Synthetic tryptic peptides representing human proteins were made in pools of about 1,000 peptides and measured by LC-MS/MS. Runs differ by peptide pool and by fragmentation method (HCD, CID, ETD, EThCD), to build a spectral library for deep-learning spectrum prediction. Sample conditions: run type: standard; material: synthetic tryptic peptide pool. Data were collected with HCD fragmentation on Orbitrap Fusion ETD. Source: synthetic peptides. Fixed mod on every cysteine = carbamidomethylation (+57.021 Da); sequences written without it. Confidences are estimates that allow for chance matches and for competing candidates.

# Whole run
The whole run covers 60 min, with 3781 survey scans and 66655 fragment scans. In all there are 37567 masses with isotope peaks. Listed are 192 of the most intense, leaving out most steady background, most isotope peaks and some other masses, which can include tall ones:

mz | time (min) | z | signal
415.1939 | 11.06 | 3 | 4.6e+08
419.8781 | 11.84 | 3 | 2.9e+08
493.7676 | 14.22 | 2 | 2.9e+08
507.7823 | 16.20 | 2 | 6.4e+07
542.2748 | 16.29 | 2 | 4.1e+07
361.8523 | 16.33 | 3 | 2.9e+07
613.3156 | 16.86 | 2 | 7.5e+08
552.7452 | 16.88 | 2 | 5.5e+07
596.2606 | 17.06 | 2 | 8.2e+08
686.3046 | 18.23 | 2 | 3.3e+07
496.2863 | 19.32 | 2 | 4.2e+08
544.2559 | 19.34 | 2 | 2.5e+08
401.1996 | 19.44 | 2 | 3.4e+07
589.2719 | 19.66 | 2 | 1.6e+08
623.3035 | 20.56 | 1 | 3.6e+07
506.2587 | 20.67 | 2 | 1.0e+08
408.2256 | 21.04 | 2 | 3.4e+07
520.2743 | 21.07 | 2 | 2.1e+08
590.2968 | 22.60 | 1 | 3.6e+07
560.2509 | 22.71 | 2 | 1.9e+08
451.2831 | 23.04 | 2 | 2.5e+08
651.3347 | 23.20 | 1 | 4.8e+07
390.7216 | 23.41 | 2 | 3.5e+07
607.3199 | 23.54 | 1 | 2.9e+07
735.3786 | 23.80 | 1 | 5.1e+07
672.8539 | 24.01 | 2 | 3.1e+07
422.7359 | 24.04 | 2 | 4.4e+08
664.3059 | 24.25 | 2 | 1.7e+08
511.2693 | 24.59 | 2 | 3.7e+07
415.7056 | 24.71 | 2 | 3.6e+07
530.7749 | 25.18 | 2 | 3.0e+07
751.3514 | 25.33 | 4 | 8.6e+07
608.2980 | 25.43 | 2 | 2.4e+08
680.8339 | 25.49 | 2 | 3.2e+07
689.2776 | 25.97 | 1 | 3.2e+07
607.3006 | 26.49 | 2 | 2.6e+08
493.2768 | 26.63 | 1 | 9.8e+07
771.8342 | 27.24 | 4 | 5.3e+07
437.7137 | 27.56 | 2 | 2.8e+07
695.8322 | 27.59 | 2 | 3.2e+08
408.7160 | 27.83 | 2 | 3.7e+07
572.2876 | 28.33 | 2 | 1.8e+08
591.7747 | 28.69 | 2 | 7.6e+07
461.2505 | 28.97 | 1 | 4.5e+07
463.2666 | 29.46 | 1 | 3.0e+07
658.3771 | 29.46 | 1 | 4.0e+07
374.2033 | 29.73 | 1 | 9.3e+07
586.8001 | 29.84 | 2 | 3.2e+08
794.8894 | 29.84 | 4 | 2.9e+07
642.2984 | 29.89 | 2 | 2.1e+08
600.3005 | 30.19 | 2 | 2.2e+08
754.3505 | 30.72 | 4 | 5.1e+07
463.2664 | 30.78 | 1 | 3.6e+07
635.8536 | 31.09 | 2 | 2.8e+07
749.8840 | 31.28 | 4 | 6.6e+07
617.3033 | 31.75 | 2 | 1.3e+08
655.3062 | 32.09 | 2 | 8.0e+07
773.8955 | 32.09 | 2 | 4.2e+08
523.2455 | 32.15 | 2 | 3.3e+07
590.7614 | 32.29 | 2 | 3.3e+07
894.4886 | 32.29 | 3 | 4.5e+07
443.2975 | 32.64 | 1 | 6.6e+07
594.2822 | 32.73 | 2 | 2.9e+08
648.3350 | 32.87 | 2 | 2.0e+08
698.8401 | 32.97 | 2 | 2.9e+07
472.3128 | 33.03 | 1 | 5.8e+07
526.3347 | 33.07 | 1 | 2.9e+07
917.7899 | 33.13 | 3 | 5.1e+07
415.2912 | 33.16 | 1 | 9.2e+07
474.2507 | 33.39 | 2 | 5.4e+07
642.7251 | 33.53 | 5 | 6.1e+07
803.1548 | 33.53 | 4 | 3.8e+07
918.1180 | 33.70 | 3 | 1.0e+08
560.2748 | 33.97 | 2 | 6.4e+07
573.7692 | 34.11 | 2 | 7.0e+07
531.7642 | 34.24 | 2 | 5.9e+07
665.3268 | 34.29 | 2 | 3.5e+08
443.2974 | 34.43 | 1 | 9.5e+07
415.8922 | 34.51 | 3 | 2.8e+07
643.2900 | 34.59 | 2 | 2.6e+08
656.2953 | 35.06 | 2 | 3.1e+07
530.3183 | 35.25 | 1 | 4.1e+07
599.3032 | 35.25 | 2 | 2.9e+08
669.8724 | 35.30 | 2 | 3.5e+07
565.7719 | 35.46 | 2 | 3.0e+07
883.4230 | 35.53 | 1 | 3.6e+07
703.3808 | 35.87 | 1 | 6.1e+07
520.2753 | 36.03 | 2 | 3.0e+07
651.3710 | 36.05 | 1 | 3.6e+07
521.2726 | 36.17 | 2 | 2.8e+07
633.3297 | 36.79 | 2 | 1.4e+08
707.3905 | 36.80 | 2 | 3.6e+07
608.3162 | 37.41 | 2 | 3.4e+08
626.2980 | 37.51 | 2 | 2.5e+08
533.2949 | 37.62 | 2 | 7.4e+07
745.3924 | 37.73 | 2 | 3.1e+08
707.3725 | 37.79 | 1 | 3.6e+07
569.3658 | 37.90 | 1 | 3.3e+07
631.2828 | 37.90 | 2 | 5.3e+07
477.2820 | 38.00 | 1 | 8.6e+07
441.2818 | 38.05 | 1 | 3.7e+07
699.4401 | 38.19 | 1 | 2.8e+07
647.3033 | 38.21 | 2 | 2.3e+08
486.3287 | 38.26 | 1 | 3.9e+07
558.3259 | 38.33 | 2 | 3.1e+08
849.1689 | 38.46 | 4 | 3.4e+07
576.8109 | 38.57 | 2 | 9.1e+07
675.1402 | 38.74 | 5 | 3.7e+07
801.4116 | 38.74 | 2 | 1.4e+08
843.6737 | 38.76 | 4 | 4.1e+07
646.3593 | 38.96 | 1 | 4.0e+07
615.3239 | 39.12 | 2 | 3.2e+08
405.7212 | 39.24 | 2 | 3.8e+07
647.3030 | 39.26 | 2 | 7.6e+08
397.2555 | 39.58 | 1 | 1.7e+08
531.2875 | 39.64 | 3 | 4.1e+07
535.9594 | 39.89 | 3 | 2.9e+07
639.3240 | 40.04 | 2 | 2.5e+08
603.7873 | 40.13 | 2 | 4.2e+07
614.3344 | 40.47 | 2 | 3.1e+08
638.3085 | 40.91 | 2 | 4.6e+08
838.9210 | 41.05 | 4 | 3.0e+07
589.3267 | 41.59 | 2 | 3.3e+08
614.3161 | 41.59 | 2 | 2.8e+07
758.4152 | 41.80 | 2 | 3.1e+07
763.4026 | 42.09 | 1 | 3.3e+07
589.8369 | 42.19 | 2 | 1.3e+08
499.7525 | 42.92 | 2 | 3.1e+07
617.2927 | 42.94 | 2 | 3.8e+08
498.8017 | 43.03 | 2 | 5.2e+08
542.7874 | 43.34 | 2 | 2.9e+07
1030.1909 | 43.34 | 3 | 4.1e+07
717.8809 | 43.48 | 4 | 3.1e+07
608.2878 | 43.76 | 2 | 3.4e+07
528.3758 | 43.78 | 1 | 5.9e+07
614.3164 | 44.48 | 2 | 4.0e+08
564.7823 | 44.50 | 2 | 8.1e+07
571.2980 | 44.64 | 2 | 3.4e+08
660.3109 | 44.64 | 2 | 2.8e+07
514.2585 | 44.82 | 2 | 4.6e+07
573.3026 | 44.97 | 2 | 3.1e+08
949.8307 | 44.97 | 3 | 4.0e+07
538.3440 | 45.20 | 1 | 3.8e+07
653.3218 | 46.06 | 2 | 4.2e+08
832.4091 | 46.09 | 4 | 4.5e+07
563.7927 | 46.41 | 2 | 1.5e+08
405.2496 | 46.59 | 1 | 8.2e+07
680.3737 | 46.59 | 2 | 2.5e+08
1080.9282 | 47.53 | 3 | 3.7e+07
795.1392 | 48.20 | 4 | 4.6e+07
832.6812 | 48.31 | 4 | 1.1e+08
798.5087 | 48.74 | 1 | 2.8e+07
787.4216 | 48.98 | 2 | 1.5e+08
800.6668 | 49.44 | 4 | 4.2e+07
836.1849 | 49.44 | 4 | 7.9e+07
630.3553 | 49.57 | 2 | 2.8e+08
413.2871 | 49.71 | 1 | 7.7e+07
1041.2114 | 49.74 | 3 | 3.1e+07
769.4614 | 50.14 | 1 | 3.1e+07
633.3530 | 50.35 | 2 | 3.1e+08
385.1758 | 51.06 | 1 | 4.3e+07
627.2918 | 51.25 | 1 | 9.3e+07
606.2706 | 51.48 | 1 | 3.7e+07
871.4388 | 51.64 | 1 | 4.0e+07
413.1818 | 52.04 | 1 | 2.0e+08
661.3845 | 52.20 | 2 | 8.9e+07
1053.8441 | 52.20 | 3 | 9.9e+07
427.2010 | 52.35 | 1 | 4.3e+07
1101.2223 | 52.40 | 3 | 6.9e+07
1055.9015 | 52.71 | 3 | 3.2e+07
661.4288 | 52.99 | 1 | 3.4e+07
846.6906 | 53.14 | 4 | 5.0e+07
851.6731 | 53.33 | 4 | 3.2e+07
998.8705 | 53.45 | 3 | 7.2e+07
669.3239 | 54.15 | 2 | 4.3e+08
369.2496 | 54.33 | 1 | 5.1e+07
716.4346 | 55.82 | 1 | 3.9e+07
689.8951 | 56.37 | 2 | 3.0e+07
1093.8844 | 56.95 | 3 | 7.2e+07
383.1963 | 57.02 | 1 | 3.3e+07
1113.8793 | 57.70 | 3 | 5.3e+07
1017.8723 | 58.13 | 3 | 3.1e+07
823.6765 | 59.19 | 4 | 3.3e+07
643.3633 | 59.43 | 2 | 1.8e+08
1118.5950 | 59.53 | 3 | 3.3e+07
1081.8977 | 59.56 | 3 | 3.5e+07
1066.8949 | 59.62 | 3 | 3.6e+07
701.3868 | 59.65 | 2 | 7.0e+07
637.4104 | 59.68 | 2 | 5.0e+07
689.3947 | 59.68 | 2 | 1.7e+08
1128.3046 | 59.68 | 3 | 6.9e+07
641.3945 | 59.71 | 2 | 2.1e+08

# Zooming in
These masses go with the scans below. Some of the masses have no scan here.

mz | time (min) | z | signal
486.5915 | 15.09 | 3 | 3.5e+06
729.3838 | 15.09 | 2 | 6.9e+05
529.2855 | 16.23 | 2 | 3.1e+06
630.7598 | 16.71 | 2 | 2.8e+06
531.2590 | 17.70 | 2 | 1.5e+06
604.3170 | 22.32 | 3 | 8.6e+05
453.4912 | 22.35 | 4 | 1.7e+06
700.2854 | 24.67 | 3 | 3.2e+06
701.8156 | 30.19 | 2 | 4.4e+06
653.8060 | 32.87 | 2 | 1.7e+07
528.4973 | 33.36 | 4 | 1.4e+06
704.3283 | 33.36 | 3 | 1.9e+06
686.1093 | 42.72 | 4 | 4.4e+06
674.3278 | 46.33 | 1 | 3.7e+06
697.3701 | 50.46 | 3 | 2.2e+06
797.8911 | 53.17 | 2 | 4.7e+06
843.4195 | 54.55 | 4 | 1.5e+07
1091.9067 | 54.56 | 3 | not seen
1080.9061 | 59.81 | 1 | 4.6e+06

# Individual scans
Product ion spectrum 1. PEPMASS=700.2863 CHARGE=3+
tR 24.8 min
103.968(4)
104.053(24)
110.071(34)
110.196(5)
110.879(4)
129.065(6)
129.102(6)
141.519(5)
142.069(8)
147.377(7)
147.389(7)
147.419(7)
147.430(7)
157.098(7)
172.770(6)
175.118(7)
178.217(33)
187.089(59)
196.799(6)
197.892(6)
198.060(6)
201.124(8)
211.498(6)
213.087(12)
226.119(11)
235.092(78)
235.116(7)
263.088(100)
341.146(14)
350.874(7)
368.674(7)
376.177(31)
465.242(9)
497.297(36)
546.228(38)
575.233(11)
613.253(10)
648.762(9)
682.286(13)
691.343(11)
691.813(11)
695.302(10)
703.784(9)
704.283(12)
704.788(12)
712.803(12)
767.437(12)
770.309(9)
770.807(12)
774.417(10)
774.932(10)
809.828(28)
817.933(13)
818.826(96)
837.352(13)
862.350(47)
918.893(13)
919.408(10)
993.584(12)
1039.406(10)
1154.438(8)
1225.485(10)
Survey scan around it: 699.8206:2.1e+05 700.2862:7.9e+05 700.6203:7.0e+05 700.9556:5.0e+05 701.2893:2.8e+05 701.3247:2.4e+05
Call: MMLSPDQAADSDHPSSAHSD
Confidence: 0.99
Ion assignments:
837.352: y8
1039.406: y10
1154.438: y11
1225.485: y12
613.253: y12 2+
648.762: y13 2+
712.803: y14 2+
770.309: y15 2+
818.826: y16 2+
862.350: y17 2+
575.233: y17 3+
918.893: y18 2+
263.088: b2
376.177: b3
682.286: y7-H2O
703.784: y14-H2O 2+
704.283: y14-NH3 2+
809.828: y16-H2O 2+
235.092: a2
201.124: internal LS
213.087: internal PD
341.146: internal PDQ
104.053: Imm-M
110.071: Imm-H
704.788: y14-NH3 2+ M+1
770.807: y15 2+ M+1
919.408: y18 2+ M+1

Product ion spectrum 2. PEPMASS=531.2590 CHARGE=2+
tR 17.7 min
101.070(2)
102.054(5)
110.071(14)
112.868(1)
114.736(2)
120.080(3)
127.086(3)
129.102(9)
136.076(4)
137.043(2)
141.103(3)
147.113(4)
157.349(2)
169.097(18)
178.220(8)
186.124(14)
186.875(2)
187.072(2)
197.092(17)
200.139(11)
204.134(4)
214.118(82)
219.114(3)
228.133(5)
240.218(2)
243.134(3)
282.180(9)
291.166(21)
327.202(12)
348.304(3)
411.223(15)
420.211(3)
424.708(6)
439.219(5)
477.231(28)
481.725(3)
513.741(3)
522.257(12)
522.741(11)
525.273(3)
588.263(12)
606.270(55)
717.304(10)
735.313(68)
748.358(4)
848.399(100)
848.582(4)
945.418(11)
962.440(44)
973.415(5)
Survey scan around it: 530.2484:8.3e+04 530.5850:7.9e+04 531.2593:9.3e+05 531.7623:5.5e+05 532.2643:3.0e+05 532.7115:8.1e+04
Call: VNLEEGESGK
Confidence: 0.99
Ion assignments:
147.113: y1
204.134: y2
291.166: y3
420.211: y4
477.231: y5
606.270: y6
735.313: y7
848.399: y8
424.708: y8 2+
962.440: y9
481.725: y9 2+
214.118: b2
327.202: b3
129.102: y1-H2O
588.263: y6-H2O
717.304: y7-H2O
945.418: y9-NH3
197.092: b2-NH3
439.219: b4-NH3
186.124: a2
522.257: p-H2O 2+
522.741: p-NH3 2+
187.072: internal EG
200.139: internal NL-CO
228.133: internal NL
243.134: internal LE
102.054: Imm-E

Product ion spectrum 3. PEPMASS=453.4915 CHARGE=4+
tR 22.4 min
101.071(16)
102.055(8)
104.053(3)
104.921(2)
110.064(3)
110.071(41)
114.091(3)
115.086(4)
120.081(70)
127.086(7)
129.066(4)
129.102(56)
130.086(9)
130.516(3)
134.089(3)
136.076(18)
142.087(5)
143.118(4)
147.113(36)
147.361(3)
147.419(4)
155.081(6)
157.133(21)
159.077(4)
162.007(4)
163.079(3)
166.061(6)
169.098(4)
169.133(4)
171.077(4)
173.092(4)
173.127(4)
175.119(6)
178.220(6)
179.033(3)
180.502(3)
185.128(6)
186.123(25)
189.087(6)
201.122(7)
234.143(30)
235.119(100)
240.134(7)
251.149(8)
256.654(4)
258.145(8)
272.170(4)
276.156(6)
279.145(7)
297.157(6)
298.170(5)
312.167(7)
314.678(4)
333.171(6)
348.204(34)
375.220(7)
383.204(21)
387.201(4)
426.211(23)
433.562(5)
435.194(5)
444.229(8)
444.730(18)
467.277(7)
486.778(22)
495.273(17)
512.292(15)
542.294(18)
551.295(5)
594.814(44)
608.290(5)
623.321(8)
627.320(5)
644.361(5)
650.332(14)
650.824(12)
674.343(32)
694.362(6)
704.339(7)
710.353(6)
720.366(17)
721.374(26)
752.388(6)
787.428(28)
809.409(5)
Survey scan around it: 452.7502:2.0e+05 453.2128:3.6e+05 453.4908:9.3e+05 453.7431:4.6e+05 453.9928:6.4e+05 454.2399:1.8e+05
Call: PHIFQSEGKIGNQVEK
Confidence: 0.99
Ion assignments:
147.113: y1
276.156: y2
375.220: y3
674.343: y6
787.428: y7
486.778: y9 2+
551.295: y10 2+
594.814: y11 2+
235.119: b2
348.204: b3
495.273: b4
623.321: b5
312.167: b5 2+
710.353: b6
129.102: y1-H2O
130.086: y1-NH3
258.145: y2-H2O
542.294: y10-H2O 2+
650.332: y12-NH3 2+
467.277: a4
186.123: internal GK
251.149: internal HI
101.071: Imm-Q
102.055: Imm-E
110.071: Imm-H
120.081: Imm-F
650.824: y12-NH3 2+ M+1

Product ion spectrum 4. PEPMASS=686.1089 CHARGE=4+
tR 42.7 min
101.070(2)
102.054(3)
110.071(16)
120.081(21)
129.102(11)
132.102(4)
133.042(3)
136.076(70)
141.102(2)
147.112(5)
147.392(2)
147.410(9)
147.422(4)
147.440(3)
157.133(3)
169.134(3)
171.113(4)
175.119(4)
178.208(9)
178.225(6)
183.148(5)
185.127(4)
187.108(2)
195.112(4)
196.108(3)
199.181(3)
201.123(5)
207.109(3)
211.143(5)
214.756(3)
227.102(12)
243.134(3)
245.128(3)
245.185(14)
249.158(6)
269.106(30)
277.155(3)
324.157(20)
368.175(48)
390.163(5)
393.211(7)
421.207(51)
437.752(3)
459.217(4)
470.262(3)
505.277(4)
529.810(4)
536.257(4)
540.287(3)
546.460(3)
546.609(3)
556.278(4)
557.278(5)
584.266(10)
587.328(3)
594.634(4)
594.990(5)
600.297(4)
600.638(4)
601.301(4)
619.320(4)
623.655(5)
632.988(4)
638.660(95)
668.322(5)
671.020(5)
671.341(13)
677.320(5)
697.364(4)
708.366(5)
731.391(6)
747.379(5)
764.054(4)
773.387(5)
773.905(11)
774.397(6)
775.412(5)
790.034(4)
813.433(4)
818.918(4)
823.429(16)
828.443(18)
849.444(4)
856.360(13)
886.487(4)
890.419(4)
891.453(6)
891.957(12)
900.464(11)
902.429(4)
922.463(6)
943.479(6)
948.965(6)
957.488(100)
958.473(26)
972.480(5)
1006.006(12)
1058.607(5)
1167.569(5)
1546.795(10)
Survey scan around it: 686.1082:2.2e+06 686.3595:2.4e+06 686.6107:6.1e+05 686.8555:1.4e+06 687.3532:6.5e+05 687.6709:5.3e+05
Call: MHVPAPKLALPGHAESYNPPPEYLL
Confidence: 0.99
Ion assignments:
132.102: y1
245.185: y2
731.391: y6
828.443: y7
269.106: b2
368.175: b3
536.257: b5
437.752: b8 2+
1058.607: b10
529.810: b10 2+
775.412: b15 2+
818.918: b16 2+
900.464: b17 2+
600.638: b17 3+
957.488: b18 2+
638.660: b18 3+
1006.006: b19 2+
671.020: b19 3+
1167.569: b22 2+
890.419: y16-NH3 2+
891.453: b17-H2O 2+
891.957: b17-NH3 2+
948.965: b18-NH3 2+
157.133: internal LA-CO
183.148: internal LP-CO
185.127: internal LA
195.112: internal PP
211.143: internal LP
227.102: internal PE
249.158: internal YL-CO
277.155: internal YL
324.157: internal PPE
390.163: internal PEY
421.207: internal PPPE
584.266: internal PPPEY
600.297: internal PPEYL
102.054: Imm-E
110.071: Imm-H
136.076: Imm-Y

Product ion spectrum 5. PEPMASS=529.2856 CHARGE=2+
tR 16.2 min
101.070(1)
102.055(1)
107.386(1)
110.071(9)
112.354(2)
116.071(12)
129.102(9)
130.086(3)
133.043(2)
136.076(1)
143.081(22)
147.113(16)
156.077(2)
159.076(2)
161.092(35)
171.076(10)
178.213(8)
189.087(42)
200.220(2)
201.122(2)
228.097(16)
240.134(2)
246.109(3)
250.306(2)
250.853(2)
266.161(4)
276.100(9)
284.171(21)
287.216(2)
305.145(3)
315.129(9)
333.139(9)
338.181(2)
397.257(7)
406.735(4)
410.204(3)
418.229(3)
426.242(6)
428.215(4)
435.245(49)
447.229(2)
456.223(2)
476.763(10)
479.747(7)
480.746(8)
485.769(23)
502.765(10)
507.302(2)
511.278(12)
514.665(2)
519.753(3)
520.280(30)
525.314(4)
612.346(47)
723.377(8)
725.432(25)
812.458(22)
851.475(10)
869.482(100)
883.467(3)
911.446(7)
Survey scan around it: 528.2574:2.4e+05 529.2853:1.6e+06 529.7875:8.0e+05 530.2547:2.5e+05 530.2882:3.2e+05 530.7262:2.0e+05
Call: STGSLSQLHK
Confidence: 0.99
Ion assignments:
147.113: y1
284.171: y2
397.257: y3
525.314: y4
612.346: y5
725.432: y6
812.458: y7
406.735: y7 2+
869.482: y8
435.245: y8 2+
485.769: y9 2+
189.087: b2
246.109: b3
333.139: b4
911.446: b9
129.102: y1-H2O
130.086: y1-NH3
266.161: y2-H2O
507.302: y4-H2O
851.475: y8-H2O
426.242: y8-H2O 2+
476.763: y9-H2O 2+
171.076: b2-H2O
228.097: b3-H2O
315.129: b4-H2O
428.215: b5-H2O
447.229: b9-H2O 2+
161.092: a2
305.145: a4
883.467: a9
520.280: p-H2O 2+
159.076: internal TG
201.122: internal SL
101.070: Imm-Q
110.071: Imm-H

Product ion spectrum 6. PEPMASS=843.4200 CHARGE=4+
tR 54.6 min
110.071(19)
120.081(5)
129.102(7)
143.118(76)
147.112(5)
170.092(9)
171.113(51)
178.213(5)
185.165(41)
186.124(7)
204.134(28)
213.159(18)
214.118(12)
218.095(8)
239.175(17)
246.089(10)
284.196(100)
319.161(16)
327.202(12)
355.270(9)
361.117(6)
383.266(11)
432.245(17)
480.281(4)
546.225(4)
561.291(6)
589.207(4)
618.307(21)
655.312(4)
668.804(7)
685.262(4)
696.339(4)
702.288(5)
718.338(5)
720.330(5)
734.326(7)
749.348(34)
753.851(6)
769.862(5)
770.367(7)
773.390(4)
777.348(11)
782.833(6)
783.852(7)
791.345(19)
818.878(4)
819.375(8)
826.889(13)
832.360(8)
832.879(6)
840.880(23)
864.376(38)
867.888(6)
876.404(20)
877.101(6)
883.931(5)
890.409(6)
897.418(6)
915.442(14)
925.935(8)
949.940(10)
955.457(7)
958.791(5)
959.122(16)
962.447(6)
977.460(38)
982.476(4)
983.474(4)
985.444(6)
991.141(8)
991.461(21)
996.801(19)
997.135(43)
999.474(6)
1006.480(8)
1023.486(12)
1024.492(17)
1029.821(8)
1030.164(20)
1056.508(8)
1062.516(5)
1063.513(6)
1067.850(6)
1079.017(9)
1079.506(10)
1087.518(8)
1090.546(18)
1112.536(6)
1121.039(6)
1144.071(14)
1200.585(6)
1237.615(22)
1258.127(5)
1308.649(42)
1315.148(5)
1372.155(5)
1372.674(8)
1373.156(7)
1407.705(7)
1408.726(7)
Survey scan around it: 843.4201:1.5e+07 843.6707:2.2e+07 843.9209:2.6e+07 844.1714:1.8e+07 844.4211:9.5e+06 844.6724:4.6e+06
Call: GILVNMDNNIIQHYSNHVAFLLDMGELDGK
Confidence: 0.99
Ion assignments:
147.112: y1
204.134: y2
319.161: y3
432.245: y4
561.291: y5
618.307: y6
749.348: y7
864.376: y8
977.460: y9
1090.546: y10
1237.615: y11
1308.649: y12
1407.705: y13
1023.486: y18 2+
1087.518: y19 2+
1144.071: y20 2+
1372.155: y24 2+
958.791: y25 3+
996.801: y26 3+
1029.821: y27 3+
171.113: b2
284.196: b3
383.266: b4
982.476: b17 2+
655.312: b17 3+
1056.508: b28 3+
129.102: y1-H2O
186.124: y2-H2O
480.281: b5-NH3
143.118: a2
355.270: a4
185.165: internal LV-CO
213.159: internal LV
214.118: internal VN
218.095: internal NM-CO
246.089: internal NM
327.202: internal LVN
361.117: internal NMD
110.071: Imm-H
120.081: Imm-F
959.122: y25 3+ M+1
997.135: y26 3+ M+1
1030.164: y27 3+ M+1
1372.674: y24 2+ M+1
1373.156: y24 2+ M+2
1408.726: y13 M+1

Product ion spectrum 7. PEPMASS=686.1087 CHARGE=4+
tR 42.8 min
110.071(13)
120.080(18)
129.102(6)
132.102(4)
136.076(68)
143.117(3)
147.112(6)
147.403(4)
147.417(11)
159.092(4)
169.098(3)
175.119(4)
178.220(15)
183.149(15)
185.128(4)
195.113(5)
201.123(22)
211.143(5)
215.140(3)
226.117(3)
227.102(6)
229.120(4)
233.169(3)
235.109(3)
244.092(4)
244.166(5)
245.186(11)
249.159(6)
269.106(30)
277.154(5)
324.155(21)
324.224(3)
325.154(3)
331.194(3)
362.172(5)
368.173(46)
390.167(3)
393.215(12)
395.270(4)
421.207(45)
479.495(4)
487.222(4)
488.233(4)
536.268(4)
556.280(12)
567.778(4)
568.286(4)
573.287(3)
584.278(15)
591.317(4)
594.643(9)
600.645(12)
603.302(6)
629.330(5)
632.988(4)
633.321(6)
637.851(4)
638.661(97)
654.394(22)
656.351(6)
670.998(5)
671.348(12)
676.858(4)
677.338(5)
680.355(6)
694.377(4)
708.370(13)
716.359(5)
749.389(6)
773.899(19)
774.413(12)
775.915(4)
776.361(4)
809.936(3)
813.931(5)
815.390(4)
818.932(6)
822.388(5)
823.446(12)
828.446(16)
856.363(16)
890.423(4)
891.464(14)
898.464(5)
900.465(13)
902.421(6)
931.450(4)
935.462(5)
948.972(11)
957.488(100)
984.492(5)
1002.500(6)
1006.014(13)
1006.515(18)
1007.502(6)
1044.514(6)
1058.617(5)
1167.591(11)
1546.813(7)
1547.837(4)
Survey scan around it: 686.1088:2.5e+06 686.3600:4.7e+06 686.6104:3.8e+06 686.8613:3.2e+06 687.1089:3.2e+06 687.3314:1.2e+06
Same precursor as scan 4 and at about the same time. Shared peaks include that scan's b17 3+, b18 2+, b18 3+, b19 2+, b22 2+, y1, y2 and y7.
Call: MHVPAPKLALPGHAESYNPPPEYLL
Confidence: 0.99
Ion assignments:
132.102: y1
245.186: y2
828.446: y7
269.106: b2
368.173: b3
536.268: b5
633.321: b6
1058.617: b10
818.932: b16 2+
900.465: b17 2+
600.645: b17 3+
957.488: b18 2+
638.661: b18 3+
1006.014: b19 2+
1167.591: b22 2+
890.423: y16-NH3 2+
809.936: b16-H2O 2+
891.464: b17-H2O 2+
948.972: b18-NH3 2+
169.098: internal PA
183.149: internal LP-CO
185.128: internal LA
195.113: internal PP
211.143: internal LP
227.102: internal PE
249.159: internal YL-CO
277.154: internal YL
324.155: internal PPE
390.167: internal PEY
395.270: internal LALP
421.207: internal PPPE
487.222: internal PPEY
584.278: internal PPPEY
110.071: Imm-H
136.076: Imm-Y
325.154: internal PPE M+1
1006.515: b19 2+ M+1

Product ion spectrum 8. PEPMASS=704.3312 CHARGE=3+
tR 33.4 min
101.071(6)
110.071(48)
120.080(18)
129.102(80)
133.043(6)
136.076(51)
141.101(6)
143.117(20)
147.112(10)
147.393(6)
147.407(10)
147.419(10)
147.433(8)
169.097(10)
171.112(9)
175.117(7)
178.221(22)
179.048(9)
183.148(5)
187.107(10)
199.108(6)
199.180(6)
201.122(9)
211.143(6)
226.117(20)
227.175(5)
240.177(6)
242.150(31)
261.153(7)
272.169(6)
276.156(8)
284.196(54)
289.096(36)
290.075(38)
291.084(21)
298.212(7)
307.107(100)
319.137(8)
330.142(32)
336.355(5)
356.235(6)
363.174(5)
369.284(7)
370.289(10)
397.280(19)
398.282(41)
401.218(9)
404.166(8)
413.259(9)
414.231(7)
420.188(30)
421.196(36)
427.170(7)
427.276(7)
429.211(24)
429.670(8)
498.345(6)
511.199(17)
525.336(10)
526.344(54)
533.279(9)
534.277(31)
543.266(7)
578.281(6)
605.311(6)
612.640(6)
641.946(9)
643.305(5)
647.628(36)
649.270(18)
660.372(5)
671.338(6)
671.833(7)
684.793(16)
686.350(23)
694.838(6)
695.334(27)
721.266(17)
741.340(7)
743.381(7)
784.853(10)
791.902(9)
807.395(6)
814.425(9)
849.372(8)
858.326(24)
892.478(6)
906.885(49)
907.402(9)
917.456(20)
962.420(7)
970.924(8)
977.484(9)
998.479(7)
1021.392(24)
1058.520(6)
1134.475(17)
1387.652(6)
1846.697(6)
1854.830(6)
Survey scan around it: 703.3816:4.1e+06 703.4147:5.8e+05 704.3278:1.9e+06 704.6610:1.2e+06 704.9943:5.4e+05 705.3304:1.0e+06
Call: GLKDESLAYIYHCQNHY
Confidence: 0.90
Ion assignments:
319.137: y2
721.266: y5
858.326: y6
429.670: y6 2+
1021.392: y7
511.199: y7 2+
1134.475: y8
649.270: y9 2+
684.793: y10 2+
741.340: y11 2+
784.853: y12 2+
849.372: y13 2+
906.885: y14 2+
970.924: y15 2+
647.628: y15 3+
171.112: b2
414.231: b4
543.266: b5
743.381: b7
814.425: b8
977.484: b9
962.420: y15-NH3 2+
141.101: b3-H2O 2+
199.108: b4-NH3 2+
143.117: a2
101.071: Imm-Q
110.071: Imm-H
133.043: Imm-C(cam)
136.076: Imm-Y

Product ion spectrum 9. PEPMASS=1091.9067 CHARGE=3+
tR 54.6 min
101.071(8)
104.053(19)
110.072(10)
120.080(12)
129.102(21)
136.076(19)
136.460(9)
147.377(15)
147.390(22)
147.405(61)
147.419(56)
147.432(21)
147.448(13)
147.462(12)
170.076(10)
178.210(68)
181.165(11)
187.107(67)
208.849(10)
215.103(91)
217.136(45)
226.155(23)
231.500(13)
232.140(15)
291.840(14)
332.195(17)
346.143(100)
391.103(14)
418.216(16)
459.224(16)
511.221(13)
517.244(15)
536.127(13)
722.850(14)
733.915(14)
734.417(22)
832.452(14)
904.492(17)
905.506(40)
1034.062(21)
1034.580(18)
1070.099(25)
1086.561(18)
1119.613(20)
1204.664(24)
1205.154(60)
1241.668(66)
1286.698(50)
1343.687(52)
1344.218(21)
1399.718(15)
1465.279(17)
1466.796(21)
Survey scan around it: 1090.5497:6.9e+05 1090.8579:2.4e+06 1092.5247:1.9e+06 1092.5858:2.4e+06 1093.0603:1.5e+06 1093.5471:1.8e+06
Call: DVMLENYGNVASLGFPVPKPELISQLEQGK selected as M+1
Confidence: 0.60
Could also be: DVMLENYGN(deam)VASLGFPVPKPELISQLEQGK - 0.25
Ion assignments (first sequence):
332.195: y3
1241.668: y11
1466.796: y13
733.915: y13 2+
905.506: y16 2+
1034.062: y19 2+
1204.664: y23 2+
215.103: b2
346.143: b3
459.224: b4
129.102: y1-H2O
187.107: a2
101.071: Imm-Q
104.053: Imm-M
120.080: Imm-F
136.076: Imm-Y
734.417: y13 2+ M+1
1034.580: y19 2+ M+1
1205.154: y23 2+ M+1

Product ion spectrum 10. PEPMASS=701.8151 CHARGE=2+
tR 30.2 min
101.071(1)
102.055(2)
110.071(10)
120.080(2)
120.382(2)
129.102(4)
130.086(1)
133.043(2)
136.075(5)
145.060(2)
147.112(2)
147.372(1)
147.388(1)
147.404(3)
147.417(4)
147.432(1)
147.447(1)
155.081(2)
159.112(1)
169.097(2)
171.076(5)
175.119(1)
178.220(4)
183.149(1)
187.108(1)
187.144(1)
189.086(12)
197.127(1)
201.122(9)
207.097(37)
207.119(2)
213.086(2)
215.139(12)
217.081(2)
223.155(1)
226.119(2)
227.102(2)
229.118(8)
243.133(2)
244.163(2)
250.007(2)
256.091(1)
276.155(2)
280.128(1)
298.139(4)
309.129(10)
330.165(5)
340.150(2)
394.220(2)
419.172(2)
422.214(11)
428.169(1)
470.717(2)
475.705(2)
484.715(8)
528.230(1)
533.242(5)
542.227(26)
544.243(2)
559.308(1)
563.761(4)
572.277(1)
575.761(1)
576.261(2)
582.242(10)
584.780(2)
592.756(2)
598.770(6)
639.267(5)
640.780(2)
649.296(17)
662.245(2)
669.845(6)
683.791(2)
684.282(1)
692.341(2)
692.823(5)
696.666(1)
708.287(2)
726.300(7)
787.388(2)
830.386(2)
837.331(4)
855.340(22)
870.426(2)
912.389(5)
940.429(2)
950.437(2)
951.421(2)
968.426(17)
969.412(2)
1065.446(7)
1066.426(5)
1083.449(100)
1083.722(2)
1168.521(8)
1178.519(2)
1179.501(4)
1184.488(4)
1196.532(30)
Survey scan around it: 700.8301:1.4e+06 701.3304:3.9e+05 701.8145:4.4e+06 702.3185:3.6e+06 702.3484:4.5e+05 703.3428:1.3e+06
Call: GNHLCGSELDITS
Confidence: 0.99
Ion assignments:
207.097: y2
309.129: b3
422.214: b4
582.242: b5
639.267: b6
726.300: b7
855.340: b8
428.169: b8 2+
968.426: b9
484.715: b9 2+
1083.449: b10
542.227: b10 2+
1196.532: b11
598.770: b11 2+
649.296: b12 2+
189.086: y2-H2O
708.287: b7-H2O
837.331: b8-H2O
419.172: b8-H2O 2+
475.705: b9-H2O 2+
1065.446: b10-H2O
1066.426: b10-NH3
1178.519: b11-H2O
1179.501: b11-NH3
640.780: b12-NH3 2+
394.220: a4
940.429: a9
145.060: internal GS
187.144: internal IT-CO
197.127: internal IT-H2O
201.122: internal LD-CO
215.139: internal IT
217.081: internal SE
229.118: internal LD
243.133: internal EL
330.165: internal SEL
102.055: Imm-E
110.071: Imm-H
133.043: Imm-C(cam)

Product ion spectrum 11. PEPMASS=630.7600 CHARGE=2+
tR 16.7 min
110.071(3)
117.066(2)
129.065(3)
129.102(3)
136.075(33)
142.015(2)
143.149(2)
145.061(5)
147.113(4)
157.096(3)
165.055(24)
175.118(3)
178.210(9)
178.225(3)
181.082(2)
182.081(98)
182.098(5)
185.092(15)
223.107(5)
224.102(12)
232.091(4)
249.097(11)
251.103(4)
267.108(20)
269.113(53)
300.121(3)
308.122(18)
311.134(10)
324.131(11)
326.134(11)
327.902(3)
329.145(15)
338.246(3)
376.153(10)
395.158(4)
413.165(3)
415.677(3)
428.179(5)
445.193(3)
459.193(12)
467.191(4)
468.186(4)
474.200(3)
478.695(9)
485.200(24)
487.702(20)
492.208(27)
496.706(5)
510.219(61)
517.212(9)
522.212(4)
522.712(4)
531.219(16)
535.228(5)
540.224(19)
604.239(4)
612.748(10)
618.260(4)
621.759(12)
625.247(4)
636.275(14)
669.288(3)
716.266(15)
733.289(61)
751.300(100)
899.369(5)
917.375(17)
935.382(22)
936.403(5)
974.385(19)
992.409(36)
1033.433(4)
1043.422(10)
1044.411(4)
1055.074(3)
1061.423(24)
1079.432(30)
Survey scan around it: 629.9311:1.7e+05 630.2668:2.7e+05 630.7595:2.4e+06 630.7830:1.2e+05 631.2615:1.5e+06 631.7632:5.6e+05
Call: EHGPNTDPSGSY
Confidence: 0.99
Ion assignments:
182.081: y1
269.113: y2
326.134: y3
413.165: y4
510.219: y5
625.247: y6
267.108: b2
324.131: b3
535.228: b5
636.275: b6
751.300: b7
376.153: b7 2+
935.382: b9
992.409: b10
496.706: b10 2+
1079.432: b11
540.224: b11 2+
251.103: y2-H2O
308.122: y3-H2O
395.158: y4-H2O
492.208: y5-H2O
249.097: b2-H2O
517.212: b5-H2O
618.260: b6-H2O
733.289: b7-H2O
415.677: b8-H2O 2+
917.375: b9-H2O
459.193: b9-H2O 2+
974.385: b10-H2O
487.702: b10-H2O 2+
1061.423: b11-H2O
531.219: b11-H2O 2+
621.759: p-H2O 2+
117.066: internal SG-CO
145.061: internal SG
157.096: internal PS-CO
185.092: internal PS
232.091: internal SGS
300.121: internal DPS
329.145: internal PSGS
428.179: internal PNTD
110.071: Imm-H
136.075: Imm-Y

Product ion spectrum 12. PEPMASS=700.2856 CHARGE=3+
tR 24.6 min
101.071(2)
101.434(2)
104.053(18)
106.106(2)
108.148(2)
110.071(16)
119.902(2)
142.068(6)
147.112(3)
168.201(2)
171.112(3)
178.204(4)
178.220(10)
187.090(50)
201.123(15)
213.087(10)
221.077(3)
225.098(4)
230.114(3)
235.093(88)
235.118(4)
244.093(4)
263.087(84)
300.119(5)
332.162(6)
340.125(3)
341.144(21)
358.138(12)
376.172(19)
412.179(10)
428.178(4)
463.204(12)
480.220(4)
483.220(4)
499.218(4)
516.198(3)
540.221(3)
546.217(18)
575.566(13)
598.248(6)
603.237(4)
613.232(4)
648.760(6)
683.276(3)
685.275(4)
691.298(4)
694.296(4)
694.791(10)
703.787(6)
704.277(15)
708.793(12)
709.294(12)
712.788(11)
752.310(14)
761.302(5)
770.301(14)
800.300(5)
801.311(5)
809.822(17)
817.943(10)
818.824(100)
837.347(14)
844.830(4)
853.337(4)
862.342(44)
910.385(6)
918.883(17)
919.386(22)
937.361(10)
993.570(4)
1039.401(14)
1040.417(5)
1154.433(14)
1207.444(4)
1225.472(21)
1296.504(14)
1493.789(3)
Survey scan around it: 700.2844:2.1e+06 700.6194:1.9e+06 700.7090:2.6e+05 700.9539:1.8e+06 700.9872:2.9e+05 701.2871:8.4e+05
Same precursor as scan 1 and at about the same time. Recurring here: scan 1's y11, y12, y13 2+, y14 2+, y15 2+, y16 2+, y17 2+ and y18 2+.
Call: MMLSPDQAADSDHPSSAHSD
Confidence: 0.99
Ion assignments:
221.077: y2
358.138: y3
516.198: y5
603.237: y6
837.347: y8
1039.401: y10
1154.433: y11
1225.472: y12
613.232: y12 2+
1296.504: y13
648.760: y13 2+
712.788: y14 2+
770.301: y15 2+
818.824: y16 2+
862.342: y17 2+
918.883: y18 2+
263.087: b2
376.172: b3
463.204: b4
340.125: y3-H2O
1207.444: y12-H2O
703.787: y14-H2O 2+
704.277: y14-NH3 2+
761.302: y15-H2O 2+
809.822: y16-H2O 2+
853.337: y17-H2O 2+
235.093: a2
201.123: internal LS
213.087: internal PD
225.098: internal HS
235.118: internal HP
244.093: internal DQ
300.119: internal SPD
332.162: internal MLS
341.144: internal PDQ
412.179: internal PDQA
428.178: internal SPDQ
480.220: internal PSSAH
483.220: internal PDQAA
598.248: internal PDQAAD
101.071: Imm-Q
104.053: Imm-M
110.071: Imm-H
919.386: y18 2+ M+1
1040.417: y10 M+1

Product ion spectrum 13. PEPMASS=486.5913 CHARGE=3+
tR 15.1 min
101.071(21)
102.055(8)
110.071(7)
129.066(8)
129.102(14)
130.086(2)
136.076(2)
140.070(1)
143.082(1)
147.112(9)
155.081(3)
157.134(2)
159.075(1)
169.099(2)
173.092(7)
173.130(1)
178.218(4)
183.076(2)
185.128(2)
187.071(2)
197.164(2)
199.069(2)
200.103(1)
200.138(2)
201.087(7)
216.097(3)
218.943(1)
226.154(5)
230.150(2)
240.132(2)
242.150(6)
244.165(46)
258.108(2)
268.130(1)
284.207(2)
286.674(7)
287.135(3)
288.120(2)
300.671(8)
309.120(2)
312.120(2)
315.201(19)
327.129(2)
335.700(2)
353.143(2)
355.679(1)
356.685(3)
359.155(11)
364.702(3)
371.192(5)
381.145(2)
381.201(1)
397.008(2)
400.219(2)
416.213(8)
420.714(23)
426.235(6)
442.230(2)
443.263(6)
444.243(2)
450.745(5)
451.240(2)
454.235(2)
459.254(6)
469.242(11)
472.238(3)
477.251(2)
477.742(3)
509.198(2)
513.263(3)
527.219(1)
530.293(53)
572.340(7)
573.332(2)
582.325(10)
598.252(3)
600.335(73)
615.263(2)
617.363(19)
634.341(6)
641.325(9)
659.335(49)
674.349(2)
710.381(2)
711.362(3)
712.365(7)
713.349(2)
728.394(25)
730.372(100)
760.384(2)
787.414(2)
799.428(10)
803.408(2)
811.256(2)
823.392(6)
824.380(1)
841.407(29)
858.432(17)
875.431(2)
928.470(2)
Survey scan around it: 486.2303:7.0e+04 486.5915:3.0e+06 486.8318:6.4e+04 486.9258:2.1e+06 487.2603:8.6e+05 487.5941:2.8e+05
Call: KTGEALQAESQAPK
Confidence: 0.99
Ion assignments:
147.112: y1
244.165: y2
315.201: y3
443.263: y4
530.293: y5
659.335: y6
730.372: y7
858.432: y8
230.150: b2
416.213: b4
600.335: b6
300.671: b6 2+
728.394: b7
364.702: b7 2+
799.428: b8
400.219: b8 2+
928.470: b9
129.102: y1-H2O
130.086: y1-NH3
226.154: y2-H2O
426.235: y4-NH3
513.263: y5-NH3
641.325: y6-H2O
712.365: y7-H2O
713.349: y7-NH3
356.685: y7-H2O 2+
841.407: y8-NH3
420.714: y8-H2O 2+
477.251: y9-H2O 2+
477.742: y9-NH3 2+
469.242: b5-H2O
582.325: b6-H2O
710.381: b7-H2O
711.362: b7-NH3
572.340: a6
157.134: internal AL-CO
159.075: internal TG
169.099: internal AP
173.092: internal EA-CO
183.076: internal EA-H2O
185.128: internal AL
187.071: internal GE
200.103: internal QA
201.087: internal EA
216.097: internal SQ
242.150: internal LQ
258.108: internal GEA
287.135: internal SQA
288.120: internal TGE
359.155: internal TGEA
371.192: internal GEAL
442.230: internal EALQ
101.071: Imm-Q
102.055: Imm-E

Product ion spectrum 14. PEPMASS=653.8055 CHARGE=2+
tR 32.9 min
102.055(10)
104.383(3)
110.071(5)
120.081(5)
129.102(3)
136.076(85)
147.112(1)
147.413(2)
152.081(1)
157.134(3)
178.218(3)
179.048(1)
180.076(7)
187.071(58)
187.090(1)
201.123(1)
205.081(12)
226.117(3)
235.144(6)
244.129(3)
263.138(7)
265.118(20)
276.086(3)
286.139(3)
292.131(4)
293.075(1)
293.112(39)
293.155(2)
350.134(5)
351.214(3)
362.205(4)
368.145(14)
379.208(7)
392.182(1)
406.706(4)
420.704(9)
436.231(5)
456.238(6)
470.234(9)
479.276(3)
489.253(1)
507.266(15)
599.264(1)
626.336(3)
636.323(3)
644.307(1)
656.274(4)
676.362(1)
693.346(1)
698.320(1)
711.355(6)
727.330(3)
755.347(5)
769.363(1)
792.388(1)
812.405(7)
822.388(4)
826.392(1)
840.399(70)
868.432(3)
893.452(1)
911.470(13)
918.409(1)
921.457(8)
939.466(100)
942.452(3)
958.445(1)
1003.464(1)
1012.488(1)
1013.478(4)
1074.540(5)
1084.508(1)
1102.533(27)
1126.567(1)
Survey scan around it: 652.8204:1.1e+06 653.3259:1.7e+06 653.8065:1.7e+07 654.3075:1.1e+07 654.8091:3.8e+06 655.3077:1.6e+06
Call: ALGHGAFGEVYEG
Confidence: 0.99
Ion assignments:
205.081: y2
368.145: y3
379.208: b4
436.231: b5
507.266: b6
711.355: b8
840.399: b9
420.704: b9 2+
939.466: b10
470.234: b10 2+
1102.533: b11
187.071: y2-H2O
350.134: y3-H2O
489.253: b6-H2O
636.323: b7-H2O
693.346: b8-H2O
822.388: b9-H2O
921.457: b10-H2O
157.134: a2
351.214: a4
479.276: a6
812.405: a9
911.470: a10
1074.540: a11
235.144: internal VY-CO
263.138: internal VY
265.118: internal YE-CO
286.139: internal GEV
293.112: internal YE
392.182: internal EVY
102.055: Imm-E
110.071: Imm-H
120.081: Imm-F
136.076: Imm-Y

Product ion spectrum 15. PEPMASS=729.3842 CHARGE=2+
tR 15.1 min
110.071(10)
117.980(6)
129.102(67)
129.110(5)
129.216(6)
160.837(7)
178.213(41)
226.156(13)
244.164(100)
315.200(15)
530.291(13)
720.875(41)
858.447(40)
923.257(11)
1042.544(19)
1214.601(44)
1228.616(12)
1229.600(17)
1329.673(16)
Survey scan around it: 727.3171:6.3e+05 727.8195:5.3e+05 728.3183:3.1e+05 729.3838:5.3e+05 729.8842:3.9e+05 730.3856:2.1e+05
Same neutral mass as scan 13, in a different charge state and at about the same time. Recurring here: scan 13's y2, y3, y5 and y8.
Call: KTGEALQAESQAPK
Confidence: 0.99
Ion assignments:
244.164: y2
315.200: y3
530.291: y5
858.447: y8
1042.544: y10
1228.616: y12
1329.673: y13
1214.601: b12
129.102: y1-H2O
226.156: y2-H2O
720.875: p-NH3 2+
1229.600: y12 M+1

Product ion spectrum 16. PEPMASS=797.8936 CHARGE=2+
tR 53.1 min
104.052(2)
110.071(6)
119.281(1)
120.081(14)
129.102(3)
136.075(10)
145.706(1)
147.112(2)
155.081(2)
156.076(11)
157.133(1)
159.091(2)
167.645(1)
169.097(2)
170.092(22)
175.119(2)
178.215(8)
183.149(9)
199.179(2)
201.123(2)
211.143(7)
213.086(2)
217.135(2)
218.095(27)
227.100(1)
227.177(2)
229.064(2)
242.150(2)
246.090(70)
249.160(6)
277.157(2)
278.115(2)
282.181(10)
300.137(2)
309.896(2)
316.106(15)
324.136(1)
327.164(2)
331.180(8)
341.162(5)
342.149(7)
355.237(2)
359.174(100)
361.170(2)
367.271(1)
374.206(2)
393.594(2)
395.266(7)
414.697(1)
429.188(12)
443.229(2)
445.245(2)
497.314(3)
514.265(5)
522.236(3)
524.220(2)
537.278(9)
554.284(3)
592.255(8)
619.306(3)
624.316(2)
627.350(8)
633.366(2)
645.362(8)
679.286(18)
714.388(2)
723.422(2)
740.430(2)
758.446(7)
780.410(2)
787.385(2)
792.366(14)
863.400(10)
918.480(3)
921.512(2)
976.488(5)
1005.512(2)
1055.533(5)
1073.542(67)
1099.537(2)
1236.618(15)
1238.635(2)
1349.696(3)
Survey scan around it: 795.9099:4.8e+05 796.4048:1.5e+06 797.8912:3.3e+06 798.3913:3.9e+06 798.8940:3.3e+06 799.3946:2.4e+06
Call: NMLYPLALSYLCH
Confidence: 0.60
Could also be: NMLYPLALSYICH - 0.40
Ion assignments (first sequence):
156.076: y1
316.106: y2
429.188: y3
592.255: y4
679.286: y5
792.366: y6
863.400: y7
976.488: y8
1073.542: y9
537.278: y9 2+
1236.618: y10
1349.696: y11
246.090: b2
359.174: b3
522.236: b4
1055.533: y9-H2O
229.064: b2-NH3
341.162: b3-H2O
342.149: b3-NH3
218.095: a2
331.180: a3
183.149: internal PL-CO
201.123: internal LS
211.143: internal PL
249.160: internal LY-CO
277.157: internal LY
282.181: internal PLA
374.206: internal LYP
395.266: internal PLAL
445.245: internal YPLA
524.220: internal SYLC
645.362: internal PLALSY
104.052: Imm-M
110.071: Imm-H
136.075: Imm-Y

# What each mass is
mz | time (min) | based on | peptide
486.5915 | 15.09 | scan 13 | KTGEALQAESQAPK
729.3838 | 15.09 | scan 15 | KTGEALQAESQAPK
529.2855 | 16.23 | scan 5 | STGSLSQLHK
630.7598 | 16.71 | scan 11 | EHGPNTDPSGSY
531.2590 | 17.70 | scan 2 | VNLEEGESGK
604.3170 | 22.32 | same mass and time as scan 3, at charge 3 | PHIFQSEGKIGNQVEK
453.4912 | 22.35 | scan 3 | PHIFQSEGKIGNQVEK
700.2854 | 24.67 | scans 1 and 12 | MMLSPDQAADSDHPSSAHSD
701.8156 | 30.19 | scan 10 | GNHLCGSELDITS
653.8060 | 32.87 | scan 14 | ALGHGAFGEVYEG
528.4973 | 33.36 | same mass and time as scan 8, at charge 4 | GLKDESLAYIYHCQNHY
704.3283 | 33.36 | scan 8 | GLKDESLAYIYHCQNHY
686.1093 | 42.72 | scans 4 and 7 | MHVPAPKLALPGHAESYNPPPEYLL
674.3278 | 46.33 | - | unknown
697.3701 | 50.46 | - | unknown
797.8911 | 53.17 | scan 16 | NMLYPLALSYLCH (I or L uncertain)
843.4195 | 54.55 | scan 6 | GILVNMDNNIIQHYSNHVAFLLDMGELDGK
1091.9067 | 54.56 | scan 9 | DVMLENYGNVASLGFPVPKPELISQLEQGK selected as M+1 (uncertain)
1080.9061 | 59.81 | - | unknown